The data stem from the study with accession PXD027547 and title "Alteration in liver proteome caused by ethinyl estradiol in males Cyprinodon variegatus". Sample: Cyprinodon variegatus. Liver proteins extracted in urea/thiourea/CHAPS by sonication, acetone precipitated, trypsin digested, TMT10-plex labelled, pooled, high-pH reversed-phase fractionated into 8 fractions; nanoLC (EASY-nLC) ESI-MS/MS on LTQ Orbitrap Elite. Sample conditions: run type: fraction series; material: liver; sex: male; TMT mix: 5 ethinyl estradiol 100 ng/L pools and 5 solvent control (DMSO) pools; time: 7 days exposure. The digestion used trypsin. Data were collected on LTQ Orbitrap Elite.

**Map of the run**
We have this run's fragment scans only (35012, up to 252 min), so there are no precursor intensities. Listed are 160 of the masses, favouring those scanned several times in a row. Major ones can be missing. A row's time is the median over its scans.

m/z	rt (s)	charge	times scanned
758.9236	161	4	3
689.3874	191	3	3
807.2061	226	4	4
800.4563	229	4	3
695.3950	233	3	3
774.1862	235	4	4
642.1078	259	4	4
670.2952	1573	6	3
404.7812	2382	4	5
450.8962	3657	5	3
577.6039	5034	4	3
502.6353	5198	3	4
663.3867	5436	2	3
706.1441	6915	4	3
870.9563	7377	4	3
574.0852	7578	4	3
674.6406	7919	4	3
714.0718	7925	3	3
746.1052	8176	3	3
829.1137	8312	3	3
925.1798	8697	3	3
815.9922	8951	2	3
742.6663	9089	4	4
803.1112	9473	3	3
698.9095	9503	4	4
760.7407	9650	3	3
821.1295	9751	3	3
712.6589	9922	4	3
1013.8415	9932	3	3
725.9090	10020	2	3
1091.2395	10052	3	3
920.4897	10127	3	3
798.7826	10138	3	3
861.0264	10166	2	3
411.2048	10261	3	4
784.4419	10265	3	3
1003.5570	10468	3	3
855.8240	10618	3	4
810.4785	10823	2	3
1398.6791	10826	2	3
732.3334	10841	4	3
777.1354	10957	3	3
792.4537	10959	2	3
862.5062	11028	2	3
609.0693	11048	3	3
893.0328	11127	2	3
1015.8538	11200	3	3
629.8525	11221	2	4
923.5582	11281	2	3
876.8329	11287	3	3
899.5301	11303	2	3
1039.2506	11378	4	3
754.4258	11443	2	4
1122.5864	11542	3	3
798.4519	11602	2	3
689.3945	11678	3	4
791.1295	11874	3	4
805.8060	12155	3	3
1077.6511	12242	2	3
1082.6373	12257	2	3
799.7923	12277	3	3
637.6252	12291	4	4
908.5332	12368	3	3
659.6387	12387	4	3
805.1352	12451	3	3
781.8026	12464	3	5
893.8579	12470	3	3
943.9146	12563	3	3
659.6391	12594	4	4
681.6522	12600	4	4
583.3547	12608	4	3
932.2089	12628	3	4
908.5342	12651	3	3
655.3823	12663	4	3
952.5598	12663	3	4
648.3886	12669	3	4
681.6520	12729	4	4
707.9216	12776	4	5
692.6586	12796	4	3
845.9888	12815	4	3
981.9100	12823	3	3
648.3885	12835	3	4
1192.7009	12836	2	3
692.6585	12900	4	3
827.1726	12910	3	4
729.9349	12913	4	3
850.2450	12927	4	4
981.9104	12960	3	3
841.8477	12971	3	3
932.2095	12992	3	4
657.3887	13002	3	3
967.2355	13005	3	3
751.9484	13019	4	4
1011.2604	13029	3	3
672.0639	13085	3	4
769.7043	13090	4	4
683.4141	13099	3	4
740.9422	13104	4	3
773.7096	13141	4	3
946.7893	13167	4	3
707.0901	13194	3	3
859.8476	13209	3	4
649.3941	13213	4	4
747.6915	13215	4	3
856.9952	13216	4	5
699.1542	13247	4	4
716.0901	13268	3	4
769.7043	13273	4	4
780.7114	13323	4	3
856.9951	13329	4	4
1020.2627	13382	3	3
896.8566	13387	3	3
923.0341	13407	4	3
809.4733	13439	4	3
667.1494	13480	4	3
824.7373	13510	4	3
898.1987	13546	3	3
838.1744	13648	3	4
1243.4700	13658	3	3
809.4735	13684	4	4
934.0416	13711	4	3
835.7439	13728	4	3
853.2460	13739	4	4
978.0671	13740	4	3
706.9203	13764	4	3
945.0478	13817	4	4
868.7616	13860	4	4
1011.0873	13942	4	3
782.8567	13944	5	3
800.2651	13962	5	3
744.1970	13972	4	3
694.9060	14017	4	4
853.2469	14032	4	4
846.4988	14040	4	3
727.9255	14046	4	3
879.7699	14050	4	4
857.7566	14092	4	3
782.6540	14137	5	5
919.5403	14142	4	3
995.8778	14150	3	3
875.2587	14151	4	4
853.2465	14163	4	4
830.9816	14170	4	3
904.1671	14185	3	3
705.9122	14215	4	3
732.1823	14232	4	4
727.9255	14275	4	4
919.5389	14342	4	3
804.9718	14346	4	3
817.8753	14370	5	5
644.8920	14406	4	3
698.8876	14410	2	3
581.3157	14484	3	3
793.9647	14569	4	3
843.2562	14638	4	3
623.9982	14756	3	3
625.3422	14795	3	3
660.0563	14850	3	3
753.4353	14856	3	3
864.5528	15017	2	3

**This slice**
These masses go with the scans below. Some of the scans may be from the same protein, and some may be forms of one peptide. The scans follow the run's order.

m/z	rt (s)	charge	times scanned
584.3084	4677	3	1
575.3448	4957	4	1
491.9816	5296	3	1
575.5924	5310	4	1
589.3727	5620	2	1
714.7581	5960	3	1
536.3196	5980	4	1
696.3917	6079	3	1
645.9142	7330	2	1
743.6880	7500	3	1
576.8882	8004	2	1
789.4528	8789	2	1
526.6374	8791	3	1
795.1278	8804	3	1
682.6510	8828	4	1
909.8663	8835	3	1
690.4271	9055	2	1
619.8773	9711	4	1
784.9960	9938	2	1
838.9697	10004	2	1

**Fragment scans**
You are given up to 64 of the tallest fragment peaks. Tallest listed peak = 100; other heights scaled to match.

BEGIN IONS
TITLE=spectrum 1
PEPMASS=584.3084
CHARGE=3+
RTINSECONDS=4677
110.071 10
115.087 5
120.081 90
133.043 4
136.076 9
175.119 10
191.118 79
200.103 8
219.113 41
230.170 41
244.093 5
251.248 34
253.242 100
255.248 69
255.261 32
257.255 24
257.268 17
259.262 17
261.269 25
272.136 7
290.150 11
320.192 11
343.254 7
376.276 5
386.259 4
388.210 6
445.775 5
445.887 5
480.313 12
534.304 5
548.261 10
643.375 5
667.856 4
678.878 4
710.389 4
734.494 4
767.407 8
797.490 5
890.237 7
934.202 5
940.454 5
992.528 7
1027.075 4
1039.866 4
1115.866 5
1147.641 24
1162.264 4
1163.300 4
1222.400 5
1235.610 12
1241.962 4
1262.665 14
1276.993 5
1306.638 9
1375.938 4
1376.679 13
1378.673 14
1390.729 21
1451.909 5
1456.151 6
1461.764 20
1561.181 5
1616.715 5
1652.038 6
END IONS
Explained peaks:
175.119 → y1 +R
548.261 → y4 +MQN
1147.641 → y7 +IK[+229.1629]E
1262.665 → y8 +D
1390.729 → y10 +GA
1461.764 → y11 +A
219.113 → b2 +AF
290.150 → b3 +A
667.856 → b11^2
272.136 → b3-H2O
191.118 → a2
200.103 → internal-AAG
244.093 → internal-GAD
120.081 → immonium F
230.170 → whole tag
Peptide call: AFAAGADIK[+229.1629]EMQNR (0.99)
Protein: Enoyl-CoA hydratase, mitochondrial (A0A3Q2FGB0)

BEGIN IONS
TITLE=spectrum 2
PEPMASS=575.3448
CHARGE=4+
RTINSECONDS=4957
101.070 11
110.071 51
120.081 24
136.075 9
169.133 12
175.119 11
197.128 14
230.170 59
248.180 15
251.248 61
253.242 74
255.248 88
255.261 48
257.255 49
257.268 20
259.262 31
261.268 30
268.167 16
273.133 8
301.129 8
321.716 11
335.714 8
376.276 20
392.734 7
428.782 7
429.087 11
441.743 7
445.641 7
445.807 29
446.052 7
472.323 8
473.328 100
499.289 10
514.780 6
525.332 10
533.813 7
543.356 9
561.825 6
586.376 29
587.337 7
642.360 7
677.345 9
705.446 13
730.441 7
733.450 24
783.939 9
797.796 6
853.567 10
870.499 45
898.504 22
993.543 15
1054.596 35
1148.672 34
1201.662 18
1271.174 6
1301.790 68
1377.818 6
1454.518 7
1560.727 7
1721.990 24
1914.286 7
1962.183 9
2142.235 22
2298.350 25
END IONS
Explained peaks:
376.276 → y1 +K[+229.1629]
473.328 → y2 +P
428.782 → y5^2 +LNR
1301.790 → y9
335.714 → b4^2
392.734 → b5^2 +N
898.504 → b6 +N
499.289 → b7^2 +V
1054.596 → b8 +G
1201.662 → b9 +F
870.499 → y13-NH3^2
525.332 → b3-NH3
2298.350 → p
101.070 → immonium Q
120.081 → immonium F
230.170 → whole tag
Peptide call: [+229.1629]-RGVQNNVGFIQLNRPK[+229.1629] (0.99)
Protein: Enoyl-CoA hydratase, mitochondrial (A0A3Q2FGB0)

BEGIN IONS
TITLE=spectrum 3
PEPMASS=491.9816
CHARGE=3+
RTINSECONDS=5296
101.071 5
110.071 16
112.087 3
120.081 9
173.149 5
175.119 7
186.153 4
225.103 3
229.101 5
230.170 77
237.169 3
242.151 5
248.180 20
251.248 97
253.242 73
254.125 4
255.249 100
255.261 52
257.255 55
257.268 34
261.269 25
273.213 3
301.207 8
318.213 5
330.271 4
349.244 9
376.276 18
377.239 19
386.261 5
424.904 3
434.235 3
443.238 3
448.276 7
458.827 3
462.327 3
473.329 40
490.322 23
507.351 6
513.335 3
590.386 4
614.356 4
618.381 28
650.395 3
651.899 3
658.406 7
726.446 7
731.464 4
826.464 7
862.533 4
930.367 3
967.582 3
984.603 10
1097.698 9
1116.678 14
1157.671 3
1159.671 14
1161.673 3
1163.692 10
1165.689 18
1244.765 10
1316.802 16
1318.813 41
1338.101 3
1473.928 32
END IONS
Against scan 2, this peptide measures about 824.43 Da lighter. The peaks in common include that scan's y1 and y2. Moved by the same mass: scan 2's b9 to 377.239 (b1 here).
Explained peaks:
376.276 → y1 +K[+229.1629]
473.329 → y2 +P
237.169 → y2^2
1097.698 → y7
377.239 → b1 +[+229.1629]-F
490.322 → b2 +I
618.381 → b3 +Q
731.464 → b4 +L
726.446 → y4-NH3
967.582 → y6-NH3
349.244 → a1
462.327 → a2
590.386 → a3
1473.928 → p
101.071 → immonium Q
112.087 → immonium R-NH3
120.081 → immonium F
230.170 → whole tag
Peptide call: [+229.1629]-FIQLNRPK[+229.1629] (0.99)
Protein: Enoyl-CoA hydratase, mitochondrial (A0A3Q2FGB0)

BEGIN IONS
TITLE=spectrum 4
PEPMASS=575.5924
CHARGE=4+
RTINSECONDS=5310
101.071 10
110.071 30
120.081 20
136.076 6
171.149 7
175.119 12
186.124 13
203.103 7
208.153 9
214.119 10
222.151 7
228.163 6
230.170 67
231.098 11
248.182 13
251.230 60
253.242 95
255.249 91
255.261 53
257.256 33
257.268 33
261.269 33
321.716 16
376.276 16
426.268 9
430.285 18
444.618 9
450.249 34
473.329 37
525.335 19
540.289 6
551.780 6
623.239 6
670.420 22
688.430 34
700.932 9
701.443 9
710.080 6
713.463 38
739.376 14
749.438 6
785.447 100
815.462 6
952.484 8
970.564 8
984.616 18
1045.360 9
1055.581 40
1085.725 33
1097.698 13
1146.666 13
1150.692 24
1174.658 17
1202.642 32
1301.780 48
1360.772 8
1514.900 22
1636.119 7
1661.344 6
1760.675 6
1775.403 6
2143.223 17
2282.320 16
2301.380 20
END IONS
Against scan 2, this peptide measures about 0.99 Da heavier. Recurring here: scan 2's y1, y2 and y9. Moved by the same mass: scan 2's b8 to 1055.581, b9 to 1202.642.
Explained peaks:
376.276 → y1 +K[+229.1629]
473.329 → y2 +P
984.616 → y6
1097.698 → y7 +I
1301.780 → y9 +GF
700.932 → y10^2 +V
1514.900 → y11 +N
815.462 → y12^2 +N[+0.9840]
222.151 → b2^2 +[+229.1629]-RG
670.420 → b4 +VQ
785.447 → b5 +N[+0.9840]
450.249 → b6^2 +N
1055.581 → b8 +VG
1202.642 → b9 +F
749.438 → y11-NH3^2
426.268 → b2-NH3
525.335 → b3-NH3
1174.658 → a9
101.071 → immonium Q
120.081 → immonium F
230.170 → whole tag
Peptide call: [+229.1629]-RGVQN[+0.9840]NVGFIQLNRPK[+229.1629] (0.95)
Protein: Enoyl-CoA hydratase, mitochondrial (A0A3Q2FGB0)

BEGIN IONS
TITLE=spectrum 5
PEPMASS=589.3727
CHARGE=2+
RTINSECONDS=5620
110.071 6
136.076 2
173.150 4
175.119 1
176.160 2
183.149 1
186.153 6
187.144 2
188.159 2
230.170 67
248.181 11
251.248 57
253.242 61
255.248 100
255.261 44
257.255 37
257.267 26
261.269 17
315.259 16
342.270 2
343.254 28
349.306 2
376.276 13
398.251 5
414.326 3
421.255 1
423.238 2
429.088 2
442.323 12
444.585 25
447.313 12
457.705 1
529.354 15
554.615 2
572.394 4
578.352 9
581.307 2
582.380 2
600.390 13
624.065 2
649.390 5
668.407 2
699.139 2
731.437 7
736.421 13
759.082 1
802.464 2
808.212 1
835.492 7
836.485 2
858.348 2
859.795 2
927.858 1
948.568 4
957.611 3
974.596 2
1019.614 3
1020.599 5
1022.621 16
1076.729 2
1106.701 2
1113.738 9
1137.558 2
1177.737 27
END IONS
Explained peaks:
376.276 → y1 +K[+229.1629]
447.313 → y2 +A
578.352 → y3 +M
649.390 → y4 +A
736.421 → y5 +S
835.492 → y6 +V
343.254 → b1 +[+229.1629]-L
442.323 → b2 +V
529.354 → b3 +S
600.390 → b4 +A
731.437 → b5 +M
802.464 → b6 +A
582.380 → b4-H2O
315.259 → a1
414.326 → a2
572.394 → a4
1177.737 → p
230.170 → whole tag
Peptide call: [+229.1629]-LVSAMAK[+229.1629] (0.99)
Protein: Enoyl-CoA hydratase, mitochondrial (A0A3Q2FGB0)

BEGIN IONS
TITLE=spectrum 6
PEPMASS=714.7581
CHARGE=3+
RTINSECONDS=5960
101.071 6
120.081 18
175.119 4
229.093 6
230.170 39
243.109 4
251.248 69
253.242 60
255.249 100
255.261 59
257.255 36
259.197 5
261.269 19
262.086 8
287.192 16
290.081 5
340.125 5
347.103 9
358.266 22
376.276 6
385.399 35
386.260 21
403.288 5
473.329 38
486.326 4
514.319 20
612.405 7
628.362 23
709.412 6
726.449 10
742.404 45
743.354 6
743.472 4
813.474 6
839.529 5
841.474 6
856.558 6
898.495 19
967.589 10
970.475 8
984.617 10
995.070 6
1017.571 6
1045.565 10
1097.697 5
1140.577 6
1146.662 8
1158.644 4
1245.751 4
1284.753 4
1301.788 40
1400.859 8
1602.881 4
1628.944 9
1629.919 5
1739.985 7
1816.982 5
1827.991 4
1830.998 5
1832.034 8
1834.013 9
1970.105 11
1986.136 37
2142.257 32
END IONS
Relative to scan 2, this peptide measures about 156.10 Da lighter. Shared peaks include that scan's y1, y2 and y9. Moved by the same mass: scan 2's b6 to 742.404 (b5 here), b8 to 898.495 (b7 here), b9 to 1045.565 (b8 here).
Explained peaks:
376.276 → y1 +K[+229.1629]
473.329 → y2 +P
743.472 → y4 +NR
856.558 → y5 +L
984.617 → y6 +Q
1097.697 → y7 +I
1301.788 → y9 +GF
1400.859 → y10 +V
1628.944 → y12 +NN
287.192 → b1 +[+229.1629]-G
386.260 → b2 +V
514.319 → b3 +Q
628.362 → b4 +N
742.404 → b5 +N
841.474 → b6 +V
898.495 → b7 +G
1045.565 → b8 +F
1158.644 → b9 +I
612.405 → y3-NH3
726.449 → y4-NH3
839.529 → y5-NH3
967.589 → y6-NH3
1284.753 → y9-NH3
1739.985 → y13-NH3
259.197 → a1
358.266 → a2
486.326 → a3
813.474 → a6
1017.571 → a8
2142.257 → p
101.071 → immonium Q
120.081 → immonium F
230.170 → whole tag
Peptide call: [+229.1629]-GVQNNVGFIQLNRPK[+229.1629] (0.99)
Protein: Enoyl-CoA hydratase, mitochondrial (A0A3Q2FGB0)

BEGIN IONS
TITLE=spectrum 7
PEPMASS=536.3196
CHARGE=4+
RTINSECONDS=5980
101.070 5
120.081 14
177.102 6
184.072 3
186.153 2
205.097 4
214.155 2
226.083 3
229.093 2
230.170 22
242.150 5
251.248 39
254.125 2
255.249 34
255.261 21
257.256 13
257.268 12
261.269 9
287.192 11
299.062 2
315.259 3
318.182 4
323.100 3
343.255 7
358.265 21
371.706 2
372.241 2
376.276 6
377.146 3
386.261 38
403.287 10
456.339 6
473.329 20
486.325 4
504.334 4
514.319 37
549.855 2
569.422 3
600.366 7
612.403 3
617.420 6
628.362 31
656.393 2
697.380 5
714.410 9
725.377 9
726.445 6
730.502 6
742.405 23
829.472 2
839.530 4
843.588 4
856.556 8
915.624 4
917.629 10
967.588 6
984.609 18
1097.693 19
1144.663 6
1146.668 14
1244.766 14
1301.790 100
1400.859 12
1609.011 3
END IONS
The same neutral mass as scan 6, at another charge and at about the same time. Shared peaks include that scan's b5, y1, y2, y5, y6, y7, y9 and y10.
Explained peaks:
376.276 → y1 +K[+229.1629]
473.329 → y2 +P
372.241 → y4^2 +NR
856.556 → y5 +L
984.609 → y6 +Q
1097.693 → y7 +I
1244.766 → y8 +F
1301.790 → y9 +G
1400.859 → y10 +V
287.192 → b1 +[+229.1629]-G
386.261 → b2 +V
514.319 → b3 +Q
628.362 → b4 +N
742.405 → b5 +N
612.403 → y3-NH3
726.445 → y4-NH3
839.530 → y5-NH3
967.588 → y6-NH3
725.377 → b5-NH3
358.265 → a2
486.325 → a3
600.366 → a4
714.410 → a5
177.102 → internal-GF-CO
205.097 → internal-GF
214.155 → internal-IQ-CO
229.093 → internal-NN
242.150 → internal-IQ
318.182 → internal-GFI
101.070 → immonium Q
120.081 → immonium F
230.170 → whole tag
Peptide call: [+229.1629]-GVQNNVGFIQLNRPK[+229.1629] (0.99)
Protein: Enoyl-CoA hydratase, mitochondrial (A0A3Q2FGB0)

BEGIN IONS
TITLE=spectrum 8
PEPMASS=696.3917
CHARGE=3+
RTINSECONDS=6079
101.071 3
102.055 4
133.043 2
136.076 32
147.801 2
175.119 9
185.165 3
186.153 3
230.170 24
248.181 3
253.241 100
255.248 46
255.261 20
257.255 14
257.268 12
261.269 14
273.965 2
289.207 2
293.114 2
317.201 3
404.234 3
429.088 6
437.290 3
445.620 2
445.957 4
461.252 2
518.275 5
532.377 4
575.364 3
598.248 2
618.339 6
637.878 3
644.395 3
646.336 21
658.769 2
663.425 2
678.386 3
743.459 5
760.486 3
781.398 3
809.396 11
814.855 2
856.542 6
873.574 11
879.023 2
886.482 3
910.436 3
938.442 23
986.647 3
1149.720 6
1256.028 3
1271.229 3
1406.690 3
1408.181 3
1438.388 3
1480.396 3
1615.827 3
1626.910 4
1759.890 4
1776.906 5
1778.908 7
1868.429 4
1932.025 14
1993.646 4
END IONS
Explained peaks:
175.119 → y1 +R
532.377 → y2 +K[+229.1629]
760.486 → y4 +VE
873.574 → y5 +L
437.290 → y5^2
986.647 → y6 +I
1149.720 → y7 +Y
575.364 → y7^2
1626.910 → y11
317.201 → b1 +[+229.1629]-S
404.234 → b2 +S
461.252 → b3 +G
518.275 → b4 +G
646.336 → b5 +Q
809.396 → b6 +Y
938.442 → b7 +E
644.395 → y3-NH3
743.459 → y4-NH3
856.542 → y5-NH3
289.207 → a1
618.339 → a5
101.071 → immonium Q
102.055 → immonium E
136.076 → immonium Y
230.170 → whole tag
Peptide call: [+229.1629]-SSGGQYEYILVEK[+229.1629]R (0.99)
Protein: Enoyl-CoA hydratase, mitochondrial (A0A3Q2FGB0)

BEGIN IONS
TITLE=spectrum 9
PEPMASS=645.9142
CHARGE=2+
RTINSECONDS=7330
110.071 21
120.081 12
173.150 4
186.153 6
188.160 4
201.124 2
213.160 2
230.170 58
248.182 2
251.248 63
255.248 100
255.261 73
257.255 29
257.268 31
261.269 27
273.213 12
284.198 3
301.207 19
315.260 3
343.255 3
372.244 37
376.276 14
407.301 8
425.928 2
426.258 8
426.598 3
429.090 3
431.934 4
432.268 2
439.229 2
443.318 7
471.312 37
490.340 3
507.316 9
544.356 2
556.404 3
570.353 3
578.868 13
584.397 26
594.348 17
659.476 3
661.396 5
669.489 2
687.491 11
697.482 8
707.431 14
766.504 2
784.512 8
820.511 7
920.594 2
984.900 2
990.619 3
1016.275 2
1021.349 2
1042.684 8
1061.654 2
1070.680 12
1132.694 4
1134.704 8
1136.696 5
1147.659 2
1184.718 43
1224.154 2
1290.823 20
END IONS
Explained peaks:
376.276 → y1 +K[+229.1629]
507.316 → y2 +M
594.348 → y3 +S
707.431 → y4 +L
820.511 → y5 +L
990.619 → y7 +AV
301.207 → b1 +[+229.1629]-A
372.244 → b2 +A
471.312 → b3 +V
584.397 → b4 +L
697.482 → b5 +L
784.512 → b6 +S
766.504 → b6-H2O
273.213 → a1
443.318 → a3
556.404 → a4
669.489 → a5
1290.823 → p
284.198 → internal-AVL
230.170 → whole tag
Peptide call: [+229.1629]-AAVLLSMK[+229.1629] (0.99)
Protein: Programmed cell death protein 4 (A0A3Q2CAU8)

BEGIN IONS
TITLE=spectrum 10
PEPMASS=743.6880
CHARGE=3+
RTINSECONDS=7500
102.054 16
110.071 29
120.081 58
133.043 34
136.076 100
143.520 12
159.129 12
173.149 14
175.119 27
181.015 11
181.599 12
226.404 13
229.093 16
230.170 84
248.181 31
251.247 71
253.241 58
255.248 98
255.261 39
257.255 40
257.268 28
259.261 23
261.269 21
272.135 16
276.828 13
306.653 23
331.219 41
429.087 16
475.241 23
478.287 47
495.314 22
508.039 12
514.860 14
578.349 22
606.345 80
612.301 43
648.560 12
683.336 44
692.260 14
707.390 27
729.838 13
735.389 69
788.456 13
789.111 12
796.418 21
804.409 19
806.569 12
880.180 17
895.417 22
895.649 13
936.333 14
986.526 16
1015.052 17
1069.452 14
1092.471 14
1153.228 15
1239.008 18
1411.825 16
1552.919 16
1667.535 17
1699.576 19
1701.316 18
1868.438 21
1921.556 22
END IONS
Explained peaks:
175.119 → y1 +R
475.241 → y3 +WN
612.301 → y4 +H
306.653 → y4^2
683.336 → y5 +A
796.418 → y6 +L
331.219 → b1 +[+229.1629]-T
478.287 → b2 +F
606.345 → b3 +Q
735.389 → b4 +E
895.417 → b5 +C[+57.0215]
272.135 → y2-NH3
578.349 → a3
707.390 → a4
229.093 → internal-GGN
102.054 → immonium E
110.071 → immonium H
120.081 → immonium F
133.043 → immonium C(cam)
136.076 → immonium Y
230.170 → whole tag
Peptide call: [+229.1629]-TFQEC[+57.0215]YGGNFLAHWNR (0.99)
Protein: Enoyl-CoA hydratase, mitochondrial (A0A3Q2FGB0)

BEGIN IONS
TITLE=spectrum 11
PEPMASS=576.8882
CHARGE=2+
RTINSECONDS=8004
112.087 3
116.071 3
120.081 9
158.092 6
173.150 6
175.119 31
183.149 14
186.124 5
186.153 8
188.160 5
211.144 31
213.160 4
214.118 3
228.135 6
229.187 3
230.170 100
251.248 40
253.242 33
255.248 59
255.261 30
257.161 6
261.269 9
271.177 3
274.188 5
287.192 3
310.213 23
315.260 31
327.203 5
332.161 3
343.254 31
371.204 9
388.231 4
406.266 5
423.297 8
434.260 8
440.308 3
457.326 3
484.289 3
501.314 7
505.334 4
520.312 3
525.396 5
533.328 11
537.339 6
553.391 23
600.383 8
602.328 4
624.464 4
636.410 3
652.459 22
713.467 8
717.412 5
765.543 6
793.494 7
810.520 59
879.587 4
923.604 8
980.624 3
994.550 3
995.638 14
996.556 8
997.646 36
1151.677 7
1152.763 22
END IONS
Explained peaks:
175.119 → y1 +R
274.188 → y2 +V
388.231 → y3 +N
501.314 → y4 +L
600.383 → y5 +V
713.467 → y6 +L
810.520 → y7 +P
343.254 → b1 +[+229.1629]-L
440.308 → b2 +P
553.391 → b3 +L
652.459 → b4 +V
765.543 → b5 +L
879.587 → b6 +N
158.092 → y1-NH3
257.161 → y2-NH3
371.204 → y3-NH3
484.289 → y4-NH3
793.494 → y7-NH3
315.260 → a1
525.396 → a3
624.464 → a4
1152.763 → p
310.213 → internal-PLV
327.203 → internal-VLN
423.297 → internal-PLVL
537.339 → internal-PLVLN
636.410 → internal-PLVLNV
112.087 → immonium R-NH3
230.170 → whole tag
Peptide call: [+229.1629]-LPLVLNVR (0.99)
Protein: UDP-glucuronosyltransferase (A0A3Q2CS43)

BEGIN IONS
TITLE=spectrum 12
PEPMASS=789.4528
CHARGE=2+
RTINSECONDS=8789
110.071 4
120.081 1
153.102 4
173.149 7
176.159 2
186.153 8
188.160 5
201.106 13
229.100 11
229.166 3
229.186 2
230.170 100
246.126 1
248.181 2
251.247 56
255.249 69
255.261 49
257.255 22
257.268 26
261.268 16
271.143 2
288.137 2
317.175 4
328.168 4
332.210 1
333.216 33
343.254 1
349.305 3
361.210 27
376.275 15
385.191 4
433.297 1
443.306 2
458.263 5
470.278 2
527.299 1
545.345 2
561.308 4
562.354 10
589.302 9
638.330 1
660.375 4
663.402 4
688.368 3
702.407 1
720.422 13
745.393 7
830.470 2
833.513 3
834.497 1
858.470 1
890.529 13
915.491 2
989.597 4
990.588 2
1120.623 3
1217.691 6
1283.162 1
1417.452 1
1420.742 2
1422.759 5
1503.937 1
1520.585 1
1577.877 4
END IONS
Explained peaks:
376.275 → y1 +K[+229.1629]
562.354 → y2 +W
663.402 → y3 +T
720.422 → y4 +G
833.513 → y5 +L
890.529 → y6 +G
989.597 → y7 +V
1217.691 → y9 +PM
361.210 → b1 +[+229.1629]-M
458.263 → b2 +P
589.302 → b3 +M
688.368 → b4 +V
745.393 → b5 +G
858.470 → b6 +L
915.491 → b7 +G
702.407 → y4-H2O
333.216 → a1
561.308 → a3
660.375 → a4
288.137 → internal-MVG
328.168 → internal-PMV
385.191 → internal-PMVG
230.170 → whole tag
Peptide call: [+229.1629]-MPMVGLGTWK[+229.1629] (0.99)
Protein: alcohol dehydrogenase (NADP(+)) (A0A3Q2FT72)

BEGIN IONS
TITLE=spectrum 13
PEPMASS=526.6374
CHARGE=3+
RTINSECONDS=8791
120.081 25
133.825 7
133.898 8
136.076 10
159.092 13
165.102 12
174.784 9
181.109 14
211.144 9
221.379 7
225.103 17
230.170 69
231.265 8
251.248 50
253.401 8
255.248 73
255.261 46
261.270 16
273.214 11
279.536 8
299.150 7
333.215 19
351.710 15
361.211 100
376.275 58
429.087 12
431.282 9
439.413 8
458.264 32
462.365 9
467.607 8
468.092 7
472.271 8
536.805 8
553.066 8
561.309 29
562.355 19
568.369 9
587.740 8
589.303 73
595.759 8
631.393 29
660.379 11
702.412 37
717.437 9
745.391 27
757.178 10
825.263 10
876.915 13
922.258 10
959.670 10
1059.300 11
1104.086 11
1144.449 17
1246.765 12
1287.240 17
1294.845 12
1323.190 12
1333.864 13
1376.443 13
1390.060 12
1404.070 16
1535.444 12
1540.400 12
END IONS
The same neutral mass as scan 12, at another charge and at about the same time. The peaks in common include that scan's b1, b2, b3, b5, y1 and y2.
Explained peaks:
376.275 → y1 +K[+229.1629]
562.355 → y2 +W
361.211 → b1 +[+229.1629]-M
458.264 → b2 +P
589.303 → b3 +M
745.391 → b5 +VG
702.412 → y4-H2O
351.710 → y4-H2O^2
333.215 → a1
561.309 → a3
159.092 → immonium W
230.170 → whole tag
Peptide call: [+229.1629]-MPMVGLGTWK[+229.1629] (0.99)
Protein: alcohol dehydrogenase (NADP(+)) (A0A3Q2FT72)

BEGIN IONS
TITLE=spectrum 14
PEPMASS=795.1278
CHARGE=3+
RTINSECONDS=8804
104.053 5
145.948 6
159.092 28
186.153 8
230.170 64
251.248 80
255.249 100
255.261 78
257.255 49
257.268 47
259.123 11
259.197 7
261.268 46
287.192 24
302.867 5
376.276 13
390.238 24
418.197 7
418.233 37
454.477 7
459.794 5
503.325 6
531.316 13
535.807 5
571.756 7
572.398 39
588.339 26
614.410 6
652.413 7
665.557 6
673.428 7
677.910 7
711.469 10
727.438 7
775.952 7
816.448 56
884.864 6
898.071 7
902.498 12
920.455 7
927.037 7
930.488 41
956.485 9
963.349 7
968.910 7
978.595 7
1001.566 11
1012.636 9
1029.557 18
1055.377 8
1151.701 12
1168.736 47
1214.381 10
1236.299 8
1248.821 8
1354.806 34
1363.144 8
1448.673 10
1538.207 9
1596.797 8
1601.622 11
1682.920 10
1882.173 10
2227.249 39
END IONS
Explained peaks:
376.276 → y1 +K[+229.1629]
572.398 → y3 +PV
1012.636 → y8
1168.736 → y10 +GV
1354.806 → y11 +W
677.910 → y11^2
727.438 → y12^2 +V
927.037 → y16^2
287.192 → b1 +[+229.1629]-G
418.233 → b2 +M
531.316 → b3 +I
588.339 → b4 +G
816.448 → b6 +LD
930.488 → b7 +N
1029.557 → b8 +V
711.469 → y4-NH3
1151.701 → y10-NH3
775.952 → y13-NH3^2
259.197 → a1
390.238 → a2
503.325 → a3
902.498 → a7
1001.566 → a8
104.053 → immonium M
159.092 → immonium W
230.170 → whole tag
Peptide call: [+229.1629]-GMIGLDNVWGVGGGLRPVK[+229.1629] (0.99)
Protein: Programmed cell death protein 4 (A0A3Q2CAU8)

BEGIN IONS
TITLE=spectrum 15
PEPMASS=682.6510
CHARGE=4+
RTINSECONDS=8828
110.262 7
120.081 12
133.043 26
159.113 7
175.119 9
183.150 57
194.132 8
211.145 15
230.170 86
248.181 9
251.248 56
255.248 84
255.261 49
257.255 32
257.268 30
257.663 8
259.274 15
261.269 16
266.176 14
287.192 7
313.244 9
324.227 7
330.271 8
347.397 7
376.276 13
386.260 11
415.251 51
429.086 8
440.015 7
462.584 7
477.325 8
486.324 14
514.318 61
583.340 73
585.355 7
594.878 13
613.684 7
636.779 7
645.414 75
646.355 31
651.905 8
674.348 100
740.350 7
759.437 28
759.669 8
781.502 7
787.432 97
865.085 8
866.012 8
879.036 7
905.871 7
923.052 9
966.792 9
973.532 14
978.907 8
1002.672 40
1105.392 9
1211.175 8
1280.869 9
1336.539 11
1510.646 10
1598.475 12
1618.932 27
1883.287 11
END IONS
Explained peaks:
376.276 → y1 +K[+229.1629]
477.325 → y2 +T
645.414 → y4 +PA
1002.672 → y5 +K[+229.1629]
594.878 → y6^2 +W
651.905 → y7^2 +N
866.012 → y11^2
287.192 → b1 +[+229.1629]-G
415.251 → b2 +Q
514.318 → b3 +V
674.348 → b4 +C[+57.0215]
787.432 → b5 +L
486.324 → a3
646.355 → a4
759.437 → a5
324.227 → internal-LPI
133.043 → immonium C(cam)
230.170 → whole tag
Peptide call: [+229.1629]-GQVC[+57.0215]LPIISVENWK[+229.1629]PATK[+229.1629] (0.99)
Protein: E2 ubiquitin-conjugating enzyme (A0A3Q2D2I1)

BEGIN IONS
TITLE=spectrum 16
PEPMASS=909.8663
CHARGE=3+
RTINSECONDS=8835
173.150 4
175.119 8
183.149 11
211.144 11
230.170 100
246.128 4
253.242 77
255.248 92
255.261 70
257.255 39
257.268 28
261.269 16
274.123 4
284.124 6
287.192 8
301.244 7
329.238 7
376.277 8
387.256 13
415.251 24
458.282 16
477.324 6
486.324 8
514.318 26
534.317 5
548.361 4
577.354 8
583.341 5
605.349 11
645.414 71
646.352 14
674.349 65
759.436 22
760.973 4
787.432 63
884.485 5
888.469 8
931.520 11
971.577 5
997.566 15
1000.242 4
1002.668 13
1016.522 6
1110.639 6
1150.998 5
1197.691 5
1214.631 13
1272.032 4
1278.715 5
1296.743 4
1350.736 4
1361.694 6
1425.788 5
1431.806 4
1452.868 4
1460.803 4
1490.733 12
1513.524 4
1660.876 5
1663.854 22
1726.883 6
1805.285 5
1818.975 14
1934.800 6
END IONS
The same neutral mass as scan 15, in a different charge state and at about the same time. Recurring here: that scan's b2, b3, b4, b5, y1, y2, y4 and y5.
Explained peaks:
376.277 → y1 +K[+229.1629]
477.324 → y2 +T
548.361 → y3 +A
645.414 → y4 +P
1002.668 → y5 +K[+229.1629]
287.192 → b1 +[+229.1629]-G
415.251 → b2 +Q
514.318 → b3 +V
674.349 → b4 +C[+57.0215]
787.432 → b5 +L
884.485 → b6 +P
997.566 → b7 +I
1110.639 → b8 +I
1197.691 → b9 +S
1296.743 → b10 +V
1425.788 → b11 +E
387.256 → a2
486.324 → a3
646.352 → a4
759.436 → a5
230.170 → whole tag
Peptide call: [+229.1629]-GQVC[+57.0215]LPIISVENWK[+229.1629]PATK[+229.1629] (0.99)
Protein: E2 ubiquitin-conjugating enzyme (A0A3Q2D2I1)

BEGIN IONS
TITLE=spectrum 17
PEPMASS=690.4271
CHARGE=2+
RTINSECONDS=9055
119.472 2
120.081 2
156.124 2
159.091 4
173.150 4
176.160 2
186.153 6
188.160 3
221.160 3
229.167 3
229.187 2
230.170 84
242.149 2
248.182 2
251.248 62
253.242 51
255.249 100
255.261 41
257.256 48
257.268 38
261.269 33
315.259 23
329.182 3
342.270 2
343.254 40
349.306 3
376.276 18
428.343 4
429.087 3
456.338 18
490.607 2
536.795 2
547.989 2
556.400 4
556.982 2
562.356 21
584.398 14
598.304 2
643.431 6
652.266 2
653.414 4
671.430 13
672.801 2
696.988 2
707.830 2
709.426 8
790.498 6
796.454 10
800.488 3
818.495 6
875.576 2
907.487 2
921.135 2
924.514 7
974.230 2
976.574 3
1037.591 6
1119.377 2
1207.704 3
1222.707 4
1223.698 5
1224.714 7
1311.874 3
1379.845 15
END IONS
Explained peaks:
376.276 → y1 +K[+229.1629]
562.356 → y2 +W
709.426 → y3 +F
796.454 → y4 +S
924.514 → y5 +Q
1037.591 → y6 +L
343.254 → b1 +[+229.1629]-L
456.338 → b2 +L
584.398 → b3 +Q
671.430 → b4 +S
818.495 → b5 +F
907.487 → y5-NH3
653.414 → b4-H2O
800.488 → b5-H2O
315.259 → a1
428.343 → a2
556.400 → a3
643.431 → a4
790.498 → a5
1379.845 → p
329.182 → internal-LQS
120.081 → immonium F
159.091 → immonium W
230.170 → whole tag
Peptide call: [+229.1629]-LLQSFWK[+229.1629] (0.99)
Protein: Programmed cell death protein 4 (A0A3Q2CAU8)

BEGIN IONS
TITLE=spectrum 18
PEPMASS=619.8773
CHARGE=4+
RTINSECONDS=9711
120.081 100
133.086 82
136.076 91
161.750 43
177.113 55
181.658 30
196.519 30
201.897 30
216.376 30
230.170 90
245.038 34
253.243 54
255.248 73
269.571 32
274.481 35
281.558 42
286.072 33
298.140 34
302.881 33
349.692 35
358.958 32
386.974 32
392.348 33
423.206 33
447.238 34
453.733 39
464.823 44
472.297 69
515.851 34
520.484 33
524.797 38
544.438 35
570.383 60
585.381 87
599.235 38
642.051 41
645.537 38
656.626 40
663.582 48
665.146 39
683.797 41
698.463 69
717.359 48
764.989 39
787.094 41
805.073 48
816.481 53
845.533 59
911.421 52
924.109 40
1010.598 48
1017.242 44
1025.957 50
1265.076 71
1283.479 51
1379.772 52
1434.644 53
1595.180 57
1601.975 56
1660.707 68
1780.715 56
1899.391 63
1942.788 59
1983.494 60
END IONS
Explained peaks:
570.383 → y3 +PPK[+229.1629]
816.481 → y10^2
472.297 → b2 +[+229.1629]-IE
585.381 → b3 +I
698.463 → b4 +I
845.533 → b5 +F
120.081 → immonium F
136.076 → immonium Y
230.170 → whole tag
Peptide call: [+229.1629]-IEIIFPAEYPFK[+229.1629]PPK[+229.1629] (0.90)
Protein: E2 ubiquitin-conjugating enzyme (A0A3Q2D2I1)

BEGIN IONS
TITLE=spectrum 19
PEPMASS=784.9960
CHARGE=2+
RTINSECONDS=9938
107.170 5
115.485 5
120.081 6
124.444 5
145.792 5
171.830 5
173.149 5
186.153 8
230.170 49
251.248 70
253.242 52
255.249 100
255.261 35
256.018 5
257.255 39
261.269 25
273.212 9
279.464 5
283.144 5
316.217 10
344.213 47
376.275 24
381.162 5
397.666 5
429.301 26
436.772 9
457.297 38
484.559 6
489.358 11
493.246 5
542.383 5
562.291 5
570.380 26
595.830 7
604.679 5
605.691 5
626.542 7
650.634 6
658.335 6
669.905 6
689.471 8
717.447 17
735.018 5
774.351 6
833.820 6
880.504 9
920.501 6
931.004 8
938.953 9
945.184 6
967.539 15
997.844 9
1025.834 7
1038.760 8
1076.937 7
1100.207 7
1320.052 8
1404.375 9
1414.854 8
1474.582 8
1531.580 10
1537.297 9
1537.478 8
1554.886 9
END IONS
Explained peaks:
376.275 → y1 +K[+229.1629]
489.358 → y2 +I
689.471 → y4 +SL
344.213 → b1 +[+229.1629]-N
457.297 → b2 +I
570.380 → b3 +L
717.447 → b4 +F
880.504 → b5 +Y
967.539 → b6 +S
316.217 → a1
429.301 → a2
542.383 → a3
120.081 → immonium F
230.170 → whole tag
Peptide call: [+229.1629]-NILFYSLIK[+229.1629] (0.99)
Protein: UDP-glucuronosyltransferase (A0A3Q2CS43)

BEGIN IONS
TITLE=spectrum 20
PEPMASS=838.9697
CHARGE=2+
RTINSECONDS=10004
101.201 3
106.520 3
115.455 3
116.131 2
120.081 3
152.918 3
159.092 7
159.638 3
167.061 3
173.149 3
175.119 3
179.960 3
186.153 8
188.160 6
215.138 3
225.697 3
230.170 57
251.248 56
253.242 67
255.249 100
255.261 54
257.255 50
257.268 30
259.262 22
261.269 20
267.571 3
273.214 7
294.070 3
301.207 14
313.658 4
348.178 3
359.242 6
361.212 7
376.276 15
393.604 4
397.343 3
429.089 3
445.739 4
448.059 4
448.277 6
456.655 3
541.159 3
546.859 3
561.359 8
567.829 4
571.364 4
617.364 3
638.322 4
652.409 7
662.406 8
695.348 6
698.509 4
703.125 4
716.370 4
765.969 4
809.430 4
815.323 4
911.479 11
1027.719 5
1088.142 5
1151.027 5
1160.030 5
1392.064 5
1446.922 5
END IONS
Explained peaks: none
Peptide call: not identified

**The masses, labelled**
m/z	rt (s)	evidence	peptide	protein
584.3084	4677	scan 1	AFAAGADIK[+229.1629]EMQNR	Enoyl-CoA hydratase, mitochondrial (A0A3Q2FGB0)
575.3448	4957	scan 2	[+229.1629]-RGVQNNVGFIQLNRPK[+229.1629]	Enoyl-CoA hydratase, mitochondrial (A0A3Q2FGB0)
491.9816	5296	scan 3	[+229.1629]-FIQLNRPK[+229.1629]	Enoyl-CoA hydratase, mitochondrial (A0A3Q2FGB0)
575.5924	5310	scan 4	[+229.1629]-RGVQN[+0.9840]NVGFIQLNRPK[+229.1629]	Enoyl-CoA hydratase, mitochondrial (A0A3Q2FGB0)
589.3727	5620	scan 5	[+229.1629]-LVSAMAK[+229.1629]	Enoyl-CoA hydratase, mitochondrial (A0A3Q2FGB0)
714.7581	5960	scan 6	[+229.1629]-GVQNNVGFIQLNRPK[+229.1629]	Enoyl-CoA hydratase, mitochondrial (A0A3Q2FGB0)
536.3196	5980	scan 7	[+229.1629]-GVQNNVGFIQLNRPK[+229.1629]	Enoyl-CoA hydratase, mitochondrial (A0A3Q2FGB0)
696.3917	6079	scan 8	[+229.1629]-SSGGQYEYILVEK[+229.1629]R	Enoyl-CoA hydratase, mitochondrial (A0A3Q2FGB0)
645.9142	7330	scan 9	[+229.1629]-AAVLLSMK[+229.1629]	Programmed cell death protein 4 (A0A3Q2CAU8)
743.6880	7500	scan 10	[+229.1629]-TFQEC[+57.0215]YGGNFLAHWNR	Enoyl-CoA hydratase, mitochondrial (A0A3Q2FGB0)
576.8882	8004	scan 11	[+229.1629]-LPLVLNVR	UDP-glucuronosyltransferase (A0A3Q2CS43)
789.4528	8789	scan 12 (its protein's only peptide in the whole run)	[+229.1629]-MPMVGLGTWK[+229.1629]	alcohol dehydrogenase (NADP(+)) (A0A3Q2FT72) (rests on one peptide)
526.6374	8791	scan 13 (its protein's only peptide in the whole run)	[+229.1629]-MPMVGLGTWK[+229.1629]	alcohol dehydrogenase (NADP(+)) (A0A3Q2FT72) (rests on one peptide)
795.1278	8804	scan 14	[+229.1629]-GMIGLDNVWGVGGGLRPVK[+229.1629]	Programmed cell death protein 4 (A0A3Q2CAU8)
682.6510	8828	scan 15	[+229.1629]-GQVC[+57.0215]LPIISVENWK[+229.1629]PATK[+229.1629]	E2 ubiquitin-conjugating enzyme (A0A3Q2D2I1)
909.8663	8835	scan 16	[+229.1629]-GQVC[+57.0215]LPIISVENWK[+229.1629]PATK[+229.1629]	E2 ubiquitin-conjugating enzyme (A0A3Q2D2I1)
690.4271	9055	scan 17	[+229.1629]-LLQSFWK[+229.1629]	Programmed cell death protein 4 (A0A3Q2CAU8)
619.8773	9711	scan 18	[+229.1629]-IEIIFPAEYPFK[+229.1629]PPK[+229.1629]	E2 ubiquitin-conjugating enzyme (A0A3Q2D2I1)
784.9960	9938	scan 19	[+229.1629]-NILFYSLIK[+229.1629]	UDP-glucuronosyltransferase (A0A3Q2CS43)
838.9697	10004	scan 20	no label	-

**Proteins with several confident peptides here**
- Scans 1, 2, 3, 4, 5, 6, 7, 8 and 10: 7 peptides of Enoyl-CoA hydratase, mitochondrial (A0A3Q2FGB0). These scans cover residues 29-57, 94-123 and 236-242 of its 291 residues.
- Scans 9, 14 and 17: 3 peptides of Programmed cell death protein 4 (A0A3Q2CAU8). These scans cover residues 299-306, 308-326 and 387-393 of its 467 residues.
- Scans 11 and 19: 2 peptides of UDP-glucuronosyltransferase (A0A3Q2CS43). These scans cover residues 173-180 and 219-227 of its 533 residues.
- Scans 15, 16 and 18: 2 peptides of E2 ubiquitin-conjugating enzyme (A0A3Q2D2I1). These scans cover residues 108-122 and 138-155 of its 209 residues.